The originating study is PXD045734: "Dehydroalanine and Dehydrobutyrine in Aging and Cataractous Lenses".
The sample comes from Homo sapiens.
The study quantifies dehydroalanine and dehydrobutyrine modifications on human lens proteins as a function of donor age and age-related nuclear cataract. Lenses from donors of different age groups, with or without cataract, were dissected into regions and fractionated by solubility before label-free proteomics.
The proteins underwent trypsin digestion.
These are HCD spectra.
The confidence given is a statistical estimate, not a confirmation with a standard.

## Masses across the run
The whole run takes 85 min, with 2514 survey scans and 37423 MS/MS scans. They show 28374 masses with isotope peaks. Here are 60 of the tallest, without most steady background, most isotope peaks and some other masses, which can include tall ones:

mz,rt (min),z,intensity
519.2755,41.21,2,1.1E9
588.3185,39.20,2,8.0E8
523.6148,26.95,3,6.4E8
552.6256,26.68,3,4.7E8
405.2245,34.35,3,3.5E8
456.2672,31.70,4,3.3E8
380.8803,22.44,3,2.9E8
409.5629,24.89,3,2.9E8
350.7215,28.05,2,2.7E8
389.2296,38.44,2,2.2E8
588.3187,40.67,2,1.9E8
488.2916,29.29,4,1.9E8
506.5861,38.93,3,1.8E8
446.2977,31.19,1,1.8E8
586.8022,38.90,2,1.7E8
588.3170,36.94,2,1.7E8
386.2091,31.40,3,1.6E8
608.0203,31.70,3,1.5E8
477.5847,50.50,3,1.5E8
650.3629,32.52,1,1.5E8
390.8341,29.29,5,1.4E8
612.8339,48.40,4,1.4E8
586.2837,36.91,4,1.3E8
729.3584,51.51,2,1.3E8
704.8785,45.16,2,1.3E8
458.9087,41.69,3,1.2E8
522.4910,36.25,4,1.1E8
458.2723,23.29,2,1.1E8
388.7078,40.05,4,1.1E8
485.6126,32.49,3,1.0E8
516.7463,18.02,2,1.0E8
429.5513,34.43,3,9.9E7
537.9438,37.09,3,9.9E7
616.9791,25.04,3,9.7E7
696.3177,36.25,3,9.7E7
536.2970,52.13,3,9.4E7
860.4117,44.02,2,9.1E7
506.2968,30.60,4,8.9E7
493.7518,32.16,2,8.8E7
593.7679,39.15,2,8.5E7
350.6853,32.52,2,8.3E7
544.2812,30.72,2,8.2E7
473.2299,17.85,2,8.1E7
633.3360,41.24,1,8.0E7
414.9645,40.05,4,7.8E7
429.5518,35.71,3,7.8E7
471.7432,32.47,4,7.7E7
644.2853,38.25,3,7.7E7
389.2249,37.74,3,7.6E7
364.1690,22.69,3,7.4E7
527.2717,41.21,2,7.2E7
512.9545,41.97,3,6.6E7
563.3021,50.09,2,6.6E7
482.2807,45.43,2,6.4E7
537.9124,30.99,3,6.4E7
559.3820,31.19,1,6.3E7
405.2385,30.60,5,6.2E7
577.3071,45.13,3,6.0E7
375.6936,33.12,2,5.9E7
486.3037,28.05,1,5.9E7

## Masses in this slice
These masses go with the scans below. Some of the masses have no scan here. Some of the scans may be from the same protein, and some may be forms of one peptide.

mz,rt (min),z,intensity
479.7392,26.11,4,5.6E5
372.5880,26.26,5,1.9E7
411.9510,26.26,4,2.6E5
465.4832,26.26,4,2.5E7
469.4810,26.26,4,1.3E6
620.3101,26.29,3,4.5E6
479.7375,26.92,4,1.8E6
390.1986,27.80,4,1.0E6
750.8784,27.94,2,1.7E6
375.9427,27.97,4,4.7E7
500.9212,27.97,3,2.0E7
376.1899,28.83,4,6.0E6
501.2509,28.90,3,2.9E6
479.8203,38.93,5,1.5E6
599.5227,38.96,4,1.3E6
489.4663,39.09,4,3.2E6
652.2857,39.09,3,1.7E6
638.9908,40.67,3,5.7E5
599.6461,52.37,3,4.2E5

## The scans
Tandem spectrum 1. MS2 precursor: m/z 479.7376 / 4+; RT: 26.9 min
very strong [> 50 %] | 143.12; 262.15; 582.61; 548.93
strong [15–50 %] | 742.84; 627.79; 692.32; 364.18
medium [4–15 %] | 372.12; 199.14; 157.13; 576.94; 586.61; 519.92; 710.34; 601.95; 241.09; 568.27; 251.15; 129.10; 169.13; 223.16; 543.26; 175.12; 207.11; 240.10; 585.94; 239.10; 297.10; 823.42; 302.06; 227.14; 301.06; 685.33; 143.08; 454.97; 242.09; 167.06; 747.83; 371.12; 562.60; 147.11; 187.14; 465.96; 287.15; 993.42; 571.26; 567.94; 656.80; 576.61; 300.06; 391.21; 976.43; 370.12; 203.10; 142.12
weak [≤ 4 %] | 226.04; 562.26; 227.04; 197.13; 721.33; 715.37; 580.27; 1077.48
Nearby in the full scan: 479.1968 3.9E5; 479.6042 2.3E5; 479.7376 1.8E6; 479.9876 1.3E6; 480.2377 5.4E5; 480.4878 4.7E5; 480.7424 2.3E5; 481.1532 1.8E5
Annotated peaks: 262.15 y2, 364.18 y5²⁺, 710.34 y5-NH3, 175.12 y1, 187.14 a2, 567.94 y14³⁺, 197.13 b2-H2O
Best match: LTSFRPAAC(cam)ANH(cam)RDSR
ID confidence: 0.15
Other possibilities: (cam)-LTSFRPAAC(cam)ANHRDSR (0.15); LTSFRPAAC(cam)ANHRD(cam)SR (0.05)
Too few site-determining ions to place the modification firmly.

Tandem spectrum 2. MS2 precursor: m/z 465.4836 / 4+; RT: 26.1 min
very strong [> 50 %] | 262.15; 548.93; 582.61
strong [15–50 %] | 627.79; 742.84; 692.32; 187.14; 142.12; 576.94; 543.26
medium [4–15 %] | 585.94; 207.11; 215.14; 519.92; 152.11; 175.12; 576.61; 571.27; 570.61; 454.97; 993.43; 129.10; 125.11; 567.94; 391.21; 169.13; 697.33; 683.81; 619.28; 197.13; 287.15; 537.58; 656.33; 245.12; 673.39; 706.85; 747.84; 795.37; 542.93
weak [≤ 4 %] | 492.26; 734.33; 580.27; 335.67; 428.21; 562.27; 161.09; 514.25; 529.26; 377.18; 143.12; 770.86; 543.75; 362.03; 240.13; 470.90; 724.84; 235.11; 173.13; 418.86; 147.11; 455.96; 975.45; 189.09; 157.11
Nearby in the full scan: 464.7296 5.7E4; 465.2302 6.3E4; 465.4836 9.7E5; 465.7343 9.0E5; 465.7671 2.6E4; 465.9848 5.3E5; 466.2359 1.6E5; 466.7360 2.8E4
Annotated peaks: 262.15 y2, 548.93 y14³⁺, 582.61 y15³⁺, 627.79 y11²⁺, 187.14 a2, 207.11 int(SF-CO), 215.14 b2, 519.92 y13³⁺, 175.12 y1, 391.21 int(SFR), 697.33 y12-NH3²⁺, 619.28 y11-NH3²⁺, 197.13 b2-H2O, 245.12 y2-NH3, 492.26 int(TSFR), 335.67 y5²⁺, 428.21 y7²⁺, 562.27 b15³⁺, 161.09 int(TS-CO), 377.18 y3, 770.86 y13-NH3²⁺, 543.75 y9²⁺, 240.13 int(PAA), 470.90 y12³⁺, 235.11 int(SF), 418.86 y11³⁺, 189.09 int(TS), 157.11 y1-H2O
Best match: LTSFRPAAC(cam)ANHRDSR
ID confidence: 0.99

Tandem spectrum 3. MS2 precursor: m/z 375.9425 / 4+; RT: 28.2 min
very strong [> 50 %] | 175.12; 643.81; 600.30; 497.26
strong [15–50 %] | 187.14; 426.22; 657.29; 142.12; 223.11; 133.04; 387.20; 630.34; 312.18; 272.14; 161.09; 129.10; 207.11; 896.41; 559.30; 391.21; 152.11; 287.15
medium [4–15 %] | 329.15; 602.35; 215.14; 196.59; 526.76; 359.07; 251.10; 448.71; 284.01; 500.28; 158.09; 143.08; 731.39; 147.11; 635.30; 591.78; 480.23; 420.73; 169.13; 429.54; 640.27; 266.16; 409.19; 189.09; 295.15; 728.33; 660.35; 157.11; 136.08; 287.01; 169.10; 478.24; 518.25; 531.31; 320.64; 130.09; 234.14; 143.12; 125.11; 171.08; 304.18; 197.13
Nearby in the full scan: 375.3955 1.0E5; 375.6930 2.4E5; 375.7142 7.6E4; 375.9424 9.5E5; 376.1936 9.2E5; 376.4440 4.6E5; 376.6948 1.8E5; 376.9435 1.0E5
Compared with scan 2, this peptide measures about 358.16 Da lighter. Recurring here: scan 2's b2 and y1. Shifted by that mass, divided by the ion's charge: that scan's y11²⁺ to 448.71 (y8²⁺ here), y14³⁺ to 429.54 (y11³⁺ here).
Annotated peaks: 175.12 y1, 643.81 y11²⁺, 600.30 y10²⁺, 497.26 y4, 187.14 a2, 426.22 y3, 657.29 y5, 133.04 imm. C(cam), 312.18 y2, 161.09 int(TS-CO), 896.41 y8, 391.21 int(SFR), 329.15 y5²⁺, 215.14 b2, 526.76 y9²⁺, 448.71 y8²⁺, 158.09 y1-NH3, 143.08 int(AA), 635.30 y11-NH3²⁺, 591.78 y10-NH3²⁺, 480.23 y4-NH3, 429.54 y11³⁺, 640.27 y5-NH3, 409.19 y3-NH3, 189.09 int(TS), 295.15 y2-NH3, 728.33 y6, 157.11 y1-H2O, 169.10 int(PA), 518.25 y9-NH3²⁺, 320.64 y5-NH3²⁺, 171.08 int(TS-H2O), 304.18 int(FR), 197.13 b2-H2O
Best match: LTSFRPAAC(cam)ANHR
ID confidence: 0.99

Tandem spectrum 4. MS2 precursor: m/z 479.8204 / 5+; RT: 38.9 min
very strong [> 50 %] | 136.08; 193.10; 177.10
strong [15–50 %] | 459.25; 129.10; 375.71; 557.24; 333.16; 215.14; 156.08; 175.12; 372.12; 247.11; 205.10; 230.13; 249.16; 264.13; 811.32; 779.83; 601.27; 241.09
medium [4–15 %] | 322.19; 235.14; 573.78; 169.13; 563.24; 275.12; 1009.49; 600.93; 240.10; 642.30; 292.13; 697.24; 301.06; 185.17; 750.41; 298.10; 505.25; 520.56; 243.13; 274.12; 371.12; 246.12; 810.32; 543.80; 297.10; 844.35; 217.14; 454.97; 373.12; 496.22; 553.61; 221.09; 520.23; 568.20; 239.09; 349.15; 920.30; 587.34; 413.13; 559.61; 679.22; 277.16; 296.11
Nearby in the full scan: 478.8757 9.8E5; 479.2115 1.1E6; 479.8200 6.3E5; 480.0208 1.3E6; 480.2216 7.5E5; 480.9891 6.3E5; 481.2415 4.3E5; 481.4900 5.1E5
Annotated peaks: 136.08 imm. Y, 177.10 a2, 459.25 y3, 375.71 y5²⁺, 333.16 b3, 215.14 int(LE-CO), 175.12 y1, 205.10 b2, 230.13 y3²⁺, 264.13 int(QY-CO), 779.83 y12²⁺, 601.27 y14³⁺ M+1, 322.19 y2, 573.78 y9²⁺, 563.24 y13³⁺, 275.12 int(HH), 1009.49 y8, 600.93 y14³⁺, 642.30 y10²⁺, 292.13 int(QY), 750.41 y5, 505.25 y8²⁺, 520.56 y12³⁺ M+1, 243.13 int(LE), 844.35 y13²⁺, 496.22 b4, 520.23 y12³⁺, 587.34 y4, 413.13 int(C(cam)DH)
Best match: GFQYVLEC(cam)DHHSGDYKHFR
ID confidence: 0.99

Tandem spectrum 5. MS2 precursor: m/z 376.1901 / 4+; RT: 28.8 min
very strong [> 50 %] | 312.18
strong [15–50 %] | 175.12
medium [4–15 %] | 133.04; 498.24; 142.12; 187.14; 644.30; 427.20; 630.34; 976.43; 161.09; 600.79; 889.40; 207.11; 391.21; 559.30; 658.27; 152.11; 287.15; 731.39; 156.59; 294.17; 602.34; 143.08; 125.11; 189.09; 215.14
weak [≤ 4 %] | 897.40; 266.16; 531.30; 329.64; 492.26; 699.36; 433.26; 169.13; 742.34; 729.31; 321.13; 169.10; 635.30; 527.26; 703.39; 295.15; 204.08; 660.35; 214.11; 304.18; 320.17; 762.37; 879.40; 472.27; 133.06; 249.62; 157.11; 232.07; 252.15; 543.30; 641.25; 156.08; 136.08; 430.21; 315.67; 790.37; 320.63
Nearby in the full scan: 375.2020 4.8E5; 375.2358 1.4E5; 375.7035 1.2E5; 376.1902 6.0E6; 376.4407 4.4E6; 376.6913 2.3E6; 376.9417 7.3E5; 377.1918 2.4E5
Relative to scan 3, the neutral mass is about 0.99 Da heavier. Shared peaks include scan 3's b2, y1 and y2. Moved by the same mass, divided by the ion's charge: scan 3's y3 to 427.20, y4 to 498.24, y5 to 658.27, y5²⁺ to 329.64, y6 to 729.31.
Annotated peaks: 312.18 y2, 175.12 y1, 133.04 imm. C(cam), 498.24 y4, 187.14 a2, 644.30 y11²⁺, 427.20 y3, 161.09 int(TS-CO), 600.79 y10²⁺, 391.21 int(SFR), 658.27 y5, 156.59 y2²⁺, 294.17 b5-H2O²⁺, 143.08 int(AA), 189.09 int(TS), 215.14 b2, 897.40 y8, 329.64 y5²⁺, 492.26 int(TSFR), 729.31 y6, 321.13 y5-NH3²⁺, 169.10 int(PA), 635.30 y11-H2O²⁺, 527.26 y9²⁺, 295.15 y2-NH3, 204.08 int(AC(cam)-CO), 214.11 y3²⁺, 304.18 int(FR), 472.27 int(FRPA), 249.62 y4²⁺, 157.11 y1-H2O, 232.07 int(AC(cam)), 641.25 y5-NH3
Best match: LTSFRPAAC(cam)AN(deam)HR
ID confidence: 0.99

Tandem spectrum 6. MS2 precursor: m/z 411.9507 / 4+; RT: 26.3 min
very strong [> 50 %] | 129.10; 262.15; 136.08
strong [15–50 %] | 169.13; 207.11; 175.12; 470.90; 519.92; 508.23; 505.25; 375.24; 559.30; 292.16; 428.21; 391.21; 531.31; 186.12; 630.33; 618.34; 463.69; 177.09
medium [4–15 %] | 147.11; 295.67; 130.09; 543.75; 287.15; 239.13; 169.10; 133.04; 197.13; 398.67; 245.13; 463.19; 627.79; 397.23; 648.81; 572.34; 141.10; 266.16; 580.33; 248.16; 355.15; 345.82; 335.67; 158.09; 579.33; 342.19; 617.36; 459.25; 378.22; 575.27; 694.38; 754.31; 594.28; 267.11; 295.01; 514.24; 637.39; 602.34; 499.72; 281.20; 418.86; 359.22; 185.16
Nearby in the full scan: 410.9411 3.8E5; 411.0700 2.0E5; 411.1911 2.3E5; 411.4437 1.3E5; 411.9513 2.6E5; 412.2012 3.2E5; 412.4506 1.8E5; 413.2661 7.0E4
Against scan 2, this peptide measures about 214.13 Da lighter. The two peak together, so the shorter may have broken off the longer in the ion source. The peaks in common include scan 2's y2, y5²⁺, y7²⁺, y9²⁺, y11²⁺, y11³⁺, y12³⁺ and y13³⁺.
Annotated peaks: 262.15 y2, 207.11 a2, 175.12 y1, 470.90 y12³⁺, 519.92 y13³⁺, 508.23 y8²⁺, 559.30 b5, 428.21 y7²⁺, 391.21 b3, 630.33 b6, 543.75 y9²⁺, 133.04 imm. C(cam), 245.13 y2-NH3, 627.79 y11²⁺, 335.67 y5²⁺, 158.09 y1-NH3, 602.34 a6, 499.72 y8-NH3²⁺, 418.86 y11³⁺
Best match: SFRPAAC(cam)ANHRDSR
ID confidence: 0.99

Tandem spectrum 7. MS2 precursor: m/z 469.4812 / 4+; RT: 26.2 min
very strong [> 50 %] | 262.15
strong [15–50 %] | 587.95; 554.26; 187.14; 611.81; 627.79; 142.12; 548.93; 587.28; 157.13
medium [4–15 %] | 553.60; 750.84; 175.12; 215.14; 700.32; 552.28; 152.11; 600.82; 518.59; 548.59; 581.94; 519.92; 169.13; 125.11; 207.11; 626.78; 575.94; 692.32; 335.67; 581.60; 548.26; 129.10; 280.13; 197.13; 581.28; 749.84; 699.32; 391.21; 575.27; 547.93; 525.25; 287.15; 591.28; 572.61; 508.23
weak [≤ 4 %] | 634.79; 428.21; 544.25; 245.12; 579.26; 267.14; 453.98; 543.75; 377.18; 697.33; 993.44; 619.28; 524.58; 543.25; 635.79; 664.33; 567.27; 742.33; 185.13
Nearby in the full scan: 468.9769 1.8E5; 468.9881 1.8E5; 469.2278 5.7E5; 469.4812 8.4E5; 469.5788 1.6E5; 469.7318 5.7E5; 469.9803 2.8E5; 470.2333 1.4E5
Against scan 2, this peptide measures about 15.99 Da heavier. The peaks in common include that scan's b2, y1, y2, y3, y5²⁺, y7²⁺ and y9²⁺. Moved by the same mass, divided by the ion's charge: scan 2's y11²⁺ to 635.79, y13³⁺ to 525.25, y14³⁺ to 554.26, y15³⁺ to 587.95.
Annotated peaks: 262.15 y2, 587.95 y15³⁺, 554.26 y14³⁺, 187.14 a2, 175.12 y1, 215.14 b2, 626.78 y11-H2O²⁺, 335.67 y5²⁺, 197.13 b2-H2O, 391.21 int(SFR), 525.25 y13³⁺, 508.23 y8²⁺, 428.21 y7²⁺, 544.25 y9²⁺ M+1, 245.12 y2-NH3, 579.26 y10²⁺, 267.14 y4²⁺, 543.75 y9²⁺, 377.18 y3, 635.79 y11²⁺
Best match: LTSFRP(ox)AAC(cam)ANHRDSR
ID confidence: 0.60

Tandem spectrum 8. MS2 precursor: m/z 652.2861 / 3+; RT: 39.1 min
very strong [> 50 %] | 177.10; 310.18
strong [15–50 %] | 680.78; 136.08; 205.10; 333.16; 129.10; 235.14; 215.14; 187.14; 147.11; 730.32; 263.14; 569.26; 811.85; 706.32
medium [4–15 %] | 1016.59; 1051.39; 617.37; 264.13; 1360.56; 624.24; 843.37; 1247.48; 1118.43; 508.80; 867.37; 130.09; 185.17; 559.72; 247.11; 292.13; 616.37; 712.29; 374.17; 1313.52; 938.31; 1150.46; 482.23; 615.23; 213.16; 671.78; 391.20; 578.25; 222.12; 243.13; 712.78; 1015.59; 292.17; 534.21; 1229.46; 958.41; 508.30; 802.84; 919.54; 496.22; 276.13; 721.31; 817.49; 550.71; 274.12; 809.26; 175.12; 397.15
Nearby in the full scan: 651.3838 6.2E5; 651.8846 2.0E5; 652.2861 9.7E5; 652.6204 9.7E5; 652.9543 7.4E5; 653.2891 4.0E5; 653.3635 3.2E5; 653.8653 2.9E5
Compared with scan 4, this peptide measures about 440.23 Da lighter. Shared peaks include scan 4's b2, b3 and b4. Shifted by that mass, divided by the ion's charge: scan 4's y4 to 147.11 (y1 here), y5 to 310.18 (y2 here), y8 to 569.26 (y5 here), y12²⁺ to 559.72 (y9²⁺ here), y13²⁺ to 624.24 (y10²⁺ here).
Annotated peaks: 177.10 a2, 310.18 y2, 680.78 y11²⁺, 136.08 imm. Y, 205.10 b2, 333.16 b3, 129.10 y1-H2O, 235.14 int(YV-CO), 215.14 int(LE-CO), 147.11 y1, 730.32 y12²⁺, 263.14 int(YV), 569.26 y5, 811.85 y13²⁺, 706.32 y6, 264.13 int(QY-CO), 1360.56 y11, 624.24 y10²⁺, 843.37 y7, 1247.48 y10, 1118.43 y9, 867.37 y14-NH3²⁺, 130.09 y1-NH3, 185.17 int(VL-CO), 559.72 y9²⁺, 292.13 int(QY), 482.23 y4, 615.23 y10-H2O²⁺, 213.16 int(VL), 671.78 y11-H2O²⁺, 391.20 int(QYV), 243.13 int(LE), 292.17 y2-H2O, 1229.46 y10-H2O, 958.41 y8, 802.84 y13-H2O²⁺, 496.22 b4, 276.13 int(FQ), 721.31 y12-H2O²⁺, 550.71 y9-H2O²⁺, 397.15 int(HSGD)
Best match: GFQYVLEC(cam)DHHSGDYK
ID confidence: 0.99

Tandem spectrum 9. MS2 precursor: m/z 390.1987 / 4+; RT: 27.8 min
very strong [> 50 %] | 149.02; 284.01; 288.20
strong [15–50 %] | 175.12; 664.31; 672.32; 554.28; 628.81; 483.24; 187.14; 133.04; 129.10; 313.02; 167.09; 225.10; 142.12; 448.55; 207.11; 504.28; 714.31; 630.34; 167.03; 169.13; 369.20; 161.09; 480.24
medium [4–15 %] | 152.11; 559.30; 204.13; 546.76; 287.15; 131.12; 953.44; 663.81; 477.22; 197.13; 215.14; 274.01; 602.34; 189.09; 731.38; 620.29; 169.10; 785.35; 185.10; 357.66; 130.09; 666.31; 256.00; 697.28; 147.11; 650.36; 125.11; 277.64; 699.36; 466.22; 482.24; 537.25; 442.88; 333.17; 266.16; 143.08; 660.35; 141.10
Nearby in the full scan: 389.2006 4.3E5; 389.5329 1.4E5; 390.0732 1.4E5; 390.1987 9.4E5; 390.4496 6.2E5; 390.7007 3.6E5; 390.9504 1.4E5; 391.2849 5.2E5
Relative to scan 3, the neutral mass is about 57.02 Da heavier. Recurring here: that scan's b2 and y1. Shifted by that mass, divided by the ion's charge: scan 3's y2 to 369.20, y3 to 483.24, y4 to 554.28, y5 to 714.31, y5²⁺ to 357.66.
Annotated peaks: 175.12 y1, 672.32 y11²⁺, 554.28 y4, 628.81 y10²⁺, 483.24 y3, 187.14 a2, 133.04 imm. C(cam), 448.55 y11³⁺, 714.31 y5, 369.20 y2, 546.76 y9-NH3²⁺, 953.44 y8, 663.81 y11-NH3²⁺, 477.22 y8²⁺, 197.13 b2-H2O, 215.14 b2, 620.29 y10-NH3²⁺, 785.35 y6, 185.10 y2²⁺, 357.66 y5²⁺, 697.28 y5-NH3, 277.64 y4²⁺, 466.22 y3-NH3, 482.24 y12³⁺, 537.25 y4-NH3
Best match: LTSFRPAAC(cam)ANH(cam)R
ID confidence: 0.75

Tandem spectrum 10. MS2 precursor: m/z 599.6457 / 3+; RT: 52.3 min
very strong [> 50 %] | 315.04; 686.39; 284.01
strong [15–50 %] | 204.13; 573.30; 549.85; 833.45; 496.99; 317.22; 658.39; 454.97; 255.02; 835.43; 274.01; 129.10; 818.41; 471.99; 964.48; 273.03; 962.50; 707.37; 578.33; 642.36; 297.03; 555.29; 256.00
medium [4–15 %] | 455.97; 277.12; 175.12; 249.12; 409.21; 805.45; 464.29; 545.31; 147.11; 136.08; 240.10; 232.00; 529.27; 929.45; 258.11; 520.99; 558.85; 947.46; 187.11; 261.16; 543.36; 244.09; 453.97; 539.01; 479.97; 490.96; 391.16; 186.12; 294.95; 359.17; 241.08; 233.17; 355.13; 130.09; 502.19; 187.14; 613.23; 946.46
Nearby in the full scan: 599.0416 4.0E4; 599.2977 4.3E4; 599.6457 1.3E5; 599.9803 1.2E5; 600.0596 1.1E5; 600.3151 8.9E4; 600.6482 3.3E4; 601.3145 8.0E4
Annotated peaks: 686.39 b6, 204.13 y2, 573.30 b5, 833.45 b7, 317.22 y3, 658.39 a6, 835.43 y7, 129.10 y1-H2O, 818.41 y7-NH3, 964.48 y8, 962.50 b8, 707.37 y6, 578.33 y5, 555.29 b5-H2O, 409.21 y7-H2O²⁺, 805.45 a7, 464.29 y4, 545.31 a5, 147.11 y1, 947.46 y8-NH3, 187.11 y2-NH3, 391.16 int(ENF), 186.12 y2-H2O, 359.17 b3, 130.09 y1-NH3, 946.46 y8-H2O
Best match: DSRLTIFEQENFLGK
ID confidence: 0.99

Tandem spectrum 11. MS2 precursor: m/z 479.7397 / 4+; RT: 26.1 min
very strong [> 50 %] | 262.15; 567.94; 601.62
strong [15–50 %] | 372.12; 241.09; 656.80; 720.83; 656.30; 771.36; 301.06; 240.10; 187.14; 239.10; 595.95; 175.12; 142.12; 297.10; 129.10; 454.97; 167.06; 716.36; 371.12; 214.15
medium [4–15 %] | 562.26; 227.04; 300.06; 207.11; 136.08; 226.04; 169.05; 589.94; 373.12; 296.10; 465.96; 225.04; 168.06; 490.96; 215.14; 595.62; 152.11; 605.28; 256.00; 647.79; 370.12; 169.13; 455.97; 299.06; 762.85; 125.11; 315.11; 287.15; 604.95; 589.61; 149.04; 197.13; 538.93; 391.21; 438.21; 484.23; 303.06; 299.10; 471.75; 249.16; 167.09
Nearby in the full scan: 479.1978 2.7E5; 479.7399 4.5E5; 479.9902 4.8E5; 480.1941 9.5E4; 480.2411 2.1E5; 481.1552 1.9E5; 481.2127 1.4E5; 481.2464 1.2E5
Annotated peaks: 262.15 y2, 567.94 y14³⁺, 601.62 y15³⁺, 656.80 y11²⁺ M+1, 656.30 y11²⁺, 187.14 a2, 175.12 y1, 215.14 b2, 647.79 y11-NH3²⁺, 197.13 b2-H2O, 538.93 y13³⁺, 391.21 int(SFR)
Best match: LTSFRPAAC(cam)ANH(cam)RDSR
ID confidence: 0.25
Other possibilities: LTSFRPAAC(cam)ANHRD(cam)SR (0.10)
Too few site-determining ions to place the modification firmly.

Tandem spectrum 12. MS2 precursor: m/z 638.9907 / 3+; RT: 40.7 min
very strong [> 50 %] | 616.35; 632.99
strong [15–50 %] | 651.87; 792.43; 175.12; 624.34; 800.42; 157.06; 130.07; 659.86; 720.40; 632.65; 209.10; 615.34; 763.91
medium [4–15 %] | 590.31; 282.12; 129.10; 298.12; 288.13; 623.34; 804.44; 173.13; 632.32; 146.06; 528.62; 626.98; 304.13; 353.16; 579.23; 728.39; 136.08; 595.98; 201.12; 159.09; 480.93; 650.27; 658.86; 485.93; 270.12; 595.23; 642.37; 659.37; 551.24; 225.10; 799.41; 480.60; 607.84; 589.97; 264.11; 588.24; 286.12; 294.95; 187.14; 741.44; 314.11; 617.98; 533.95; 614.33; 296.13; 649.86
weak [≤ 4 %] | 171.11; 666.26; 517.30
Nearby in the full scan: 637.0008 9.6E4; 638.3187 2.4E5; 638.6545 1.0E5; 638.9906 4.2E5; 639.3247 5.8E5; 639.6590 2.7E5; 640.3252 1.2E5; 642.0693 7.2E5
Annotated peaks: 616.35 y10²⁺, 632.99 precursor-H2O³⁺, 651.87 y11²⁺, 792.43 y14²⁺, 175.12 y1, 720.40 y12²⁺, 209.10 int(HA), 763.91 y13²⁺, 282.12 int(GSH), 298.12 b5-H2O²⁺, 173.13 int(SI-CO), 528.62 y14³⁺, 304.13 a2, 353.16 int(GSHA), 595.98 y15³⁺, 201.12 int(SI), 159.09 imm. W, 595.23 b5-H2O, 642.37 y5-NH3, 225.10 int(SH), 607.84 y10-NH3²⁺, 264.11 int(GSH-H2O), 741.44 y6-NH3, 314.11 b2-H2O, 296.13 int(SHA), 666.26 b6-H2O, 517.30 y8²⁺
Best match: EW(ox)GSHAPTFQVQSIRR
ID confidence: 0.35

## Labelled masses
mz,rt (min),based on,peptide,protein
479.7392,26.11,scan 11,LTSFRPAAC(cam)ANH(cam)RDSR (only a guess),"CRYBA4, if the peptide is right"
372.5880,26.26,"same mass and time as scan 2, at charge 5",LTSFRPAAC(cam)ANHRDSR,CRYBA4
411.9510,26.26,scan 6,SFRPAAC(cam)ANHRDSR,CRYBA4
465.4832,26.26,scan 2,LTSFRPAAC(cam)ANHRDSR,CRYBA4
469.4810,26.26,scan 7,LTSFRP(ox)AAC(cam)ANHRDSR (uncertain),"CRYBA4, if the peptide is right"
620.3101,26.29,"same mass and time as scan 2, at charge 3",LTSFRPAAC(cam)ANHRDSR,CRYBA4
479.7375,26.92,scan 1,LTSFRPAAC(cam)ANH(cam)RDSR (only a guess),"CRYBA4, if the peptide is right"
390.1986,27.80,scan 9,LTSFRPAAC(cam)ANH(cam)R (uncertain),"CRYBA4, if the peptide is right"
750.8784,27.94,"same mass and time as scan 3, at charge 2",LTSFRPAAC(cam)ANHR,CRYBA4
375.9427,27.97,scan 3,LTSFRPAAC(cam)ANHR,CRYBA4
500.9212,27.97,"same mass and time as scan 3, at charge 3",LTSFRPAAC(cam)ANHR,CRYBA4
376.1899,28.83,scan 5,LTSFRPAAC(cam)AN(deam)HR,CRYBA4
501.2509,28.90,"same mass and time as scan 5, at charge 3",LTSFRPAAC(cam)AN(deam)HR,CRYBA4
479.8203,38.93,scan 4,GFQYVLEC(cam)DHHSGDYKHFR,CRYBA4
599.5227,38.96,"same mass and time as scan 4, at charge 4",GFQYVLEC(cam)DHHSGDYKHFR,CRYBA4
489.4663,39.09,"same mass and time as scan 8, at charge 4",GFQYVLEC(cam)DHHSGDYK,CRYBA4
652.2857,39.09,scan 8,GFQYVLEC(cam)DHHSGDYK,CRYBA4
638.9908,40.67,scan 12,EW(ox)GSHAPTFQVQSIRR (only a guess),"CRYBA4, if the peptide is right"
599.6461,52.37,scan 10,DSRLTIFEQENFLGK,CRYBA4

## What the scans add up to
- Scans 2, 3, 4, 5, 6, 8 and 10: 6 peptides of Beta-crystallin A4 (CRYBA4, P53673). These scans cover residues 91-118 and 159-177 of its 196 residues. Scans 1, 7, 9, 11 and 12 may belong here too.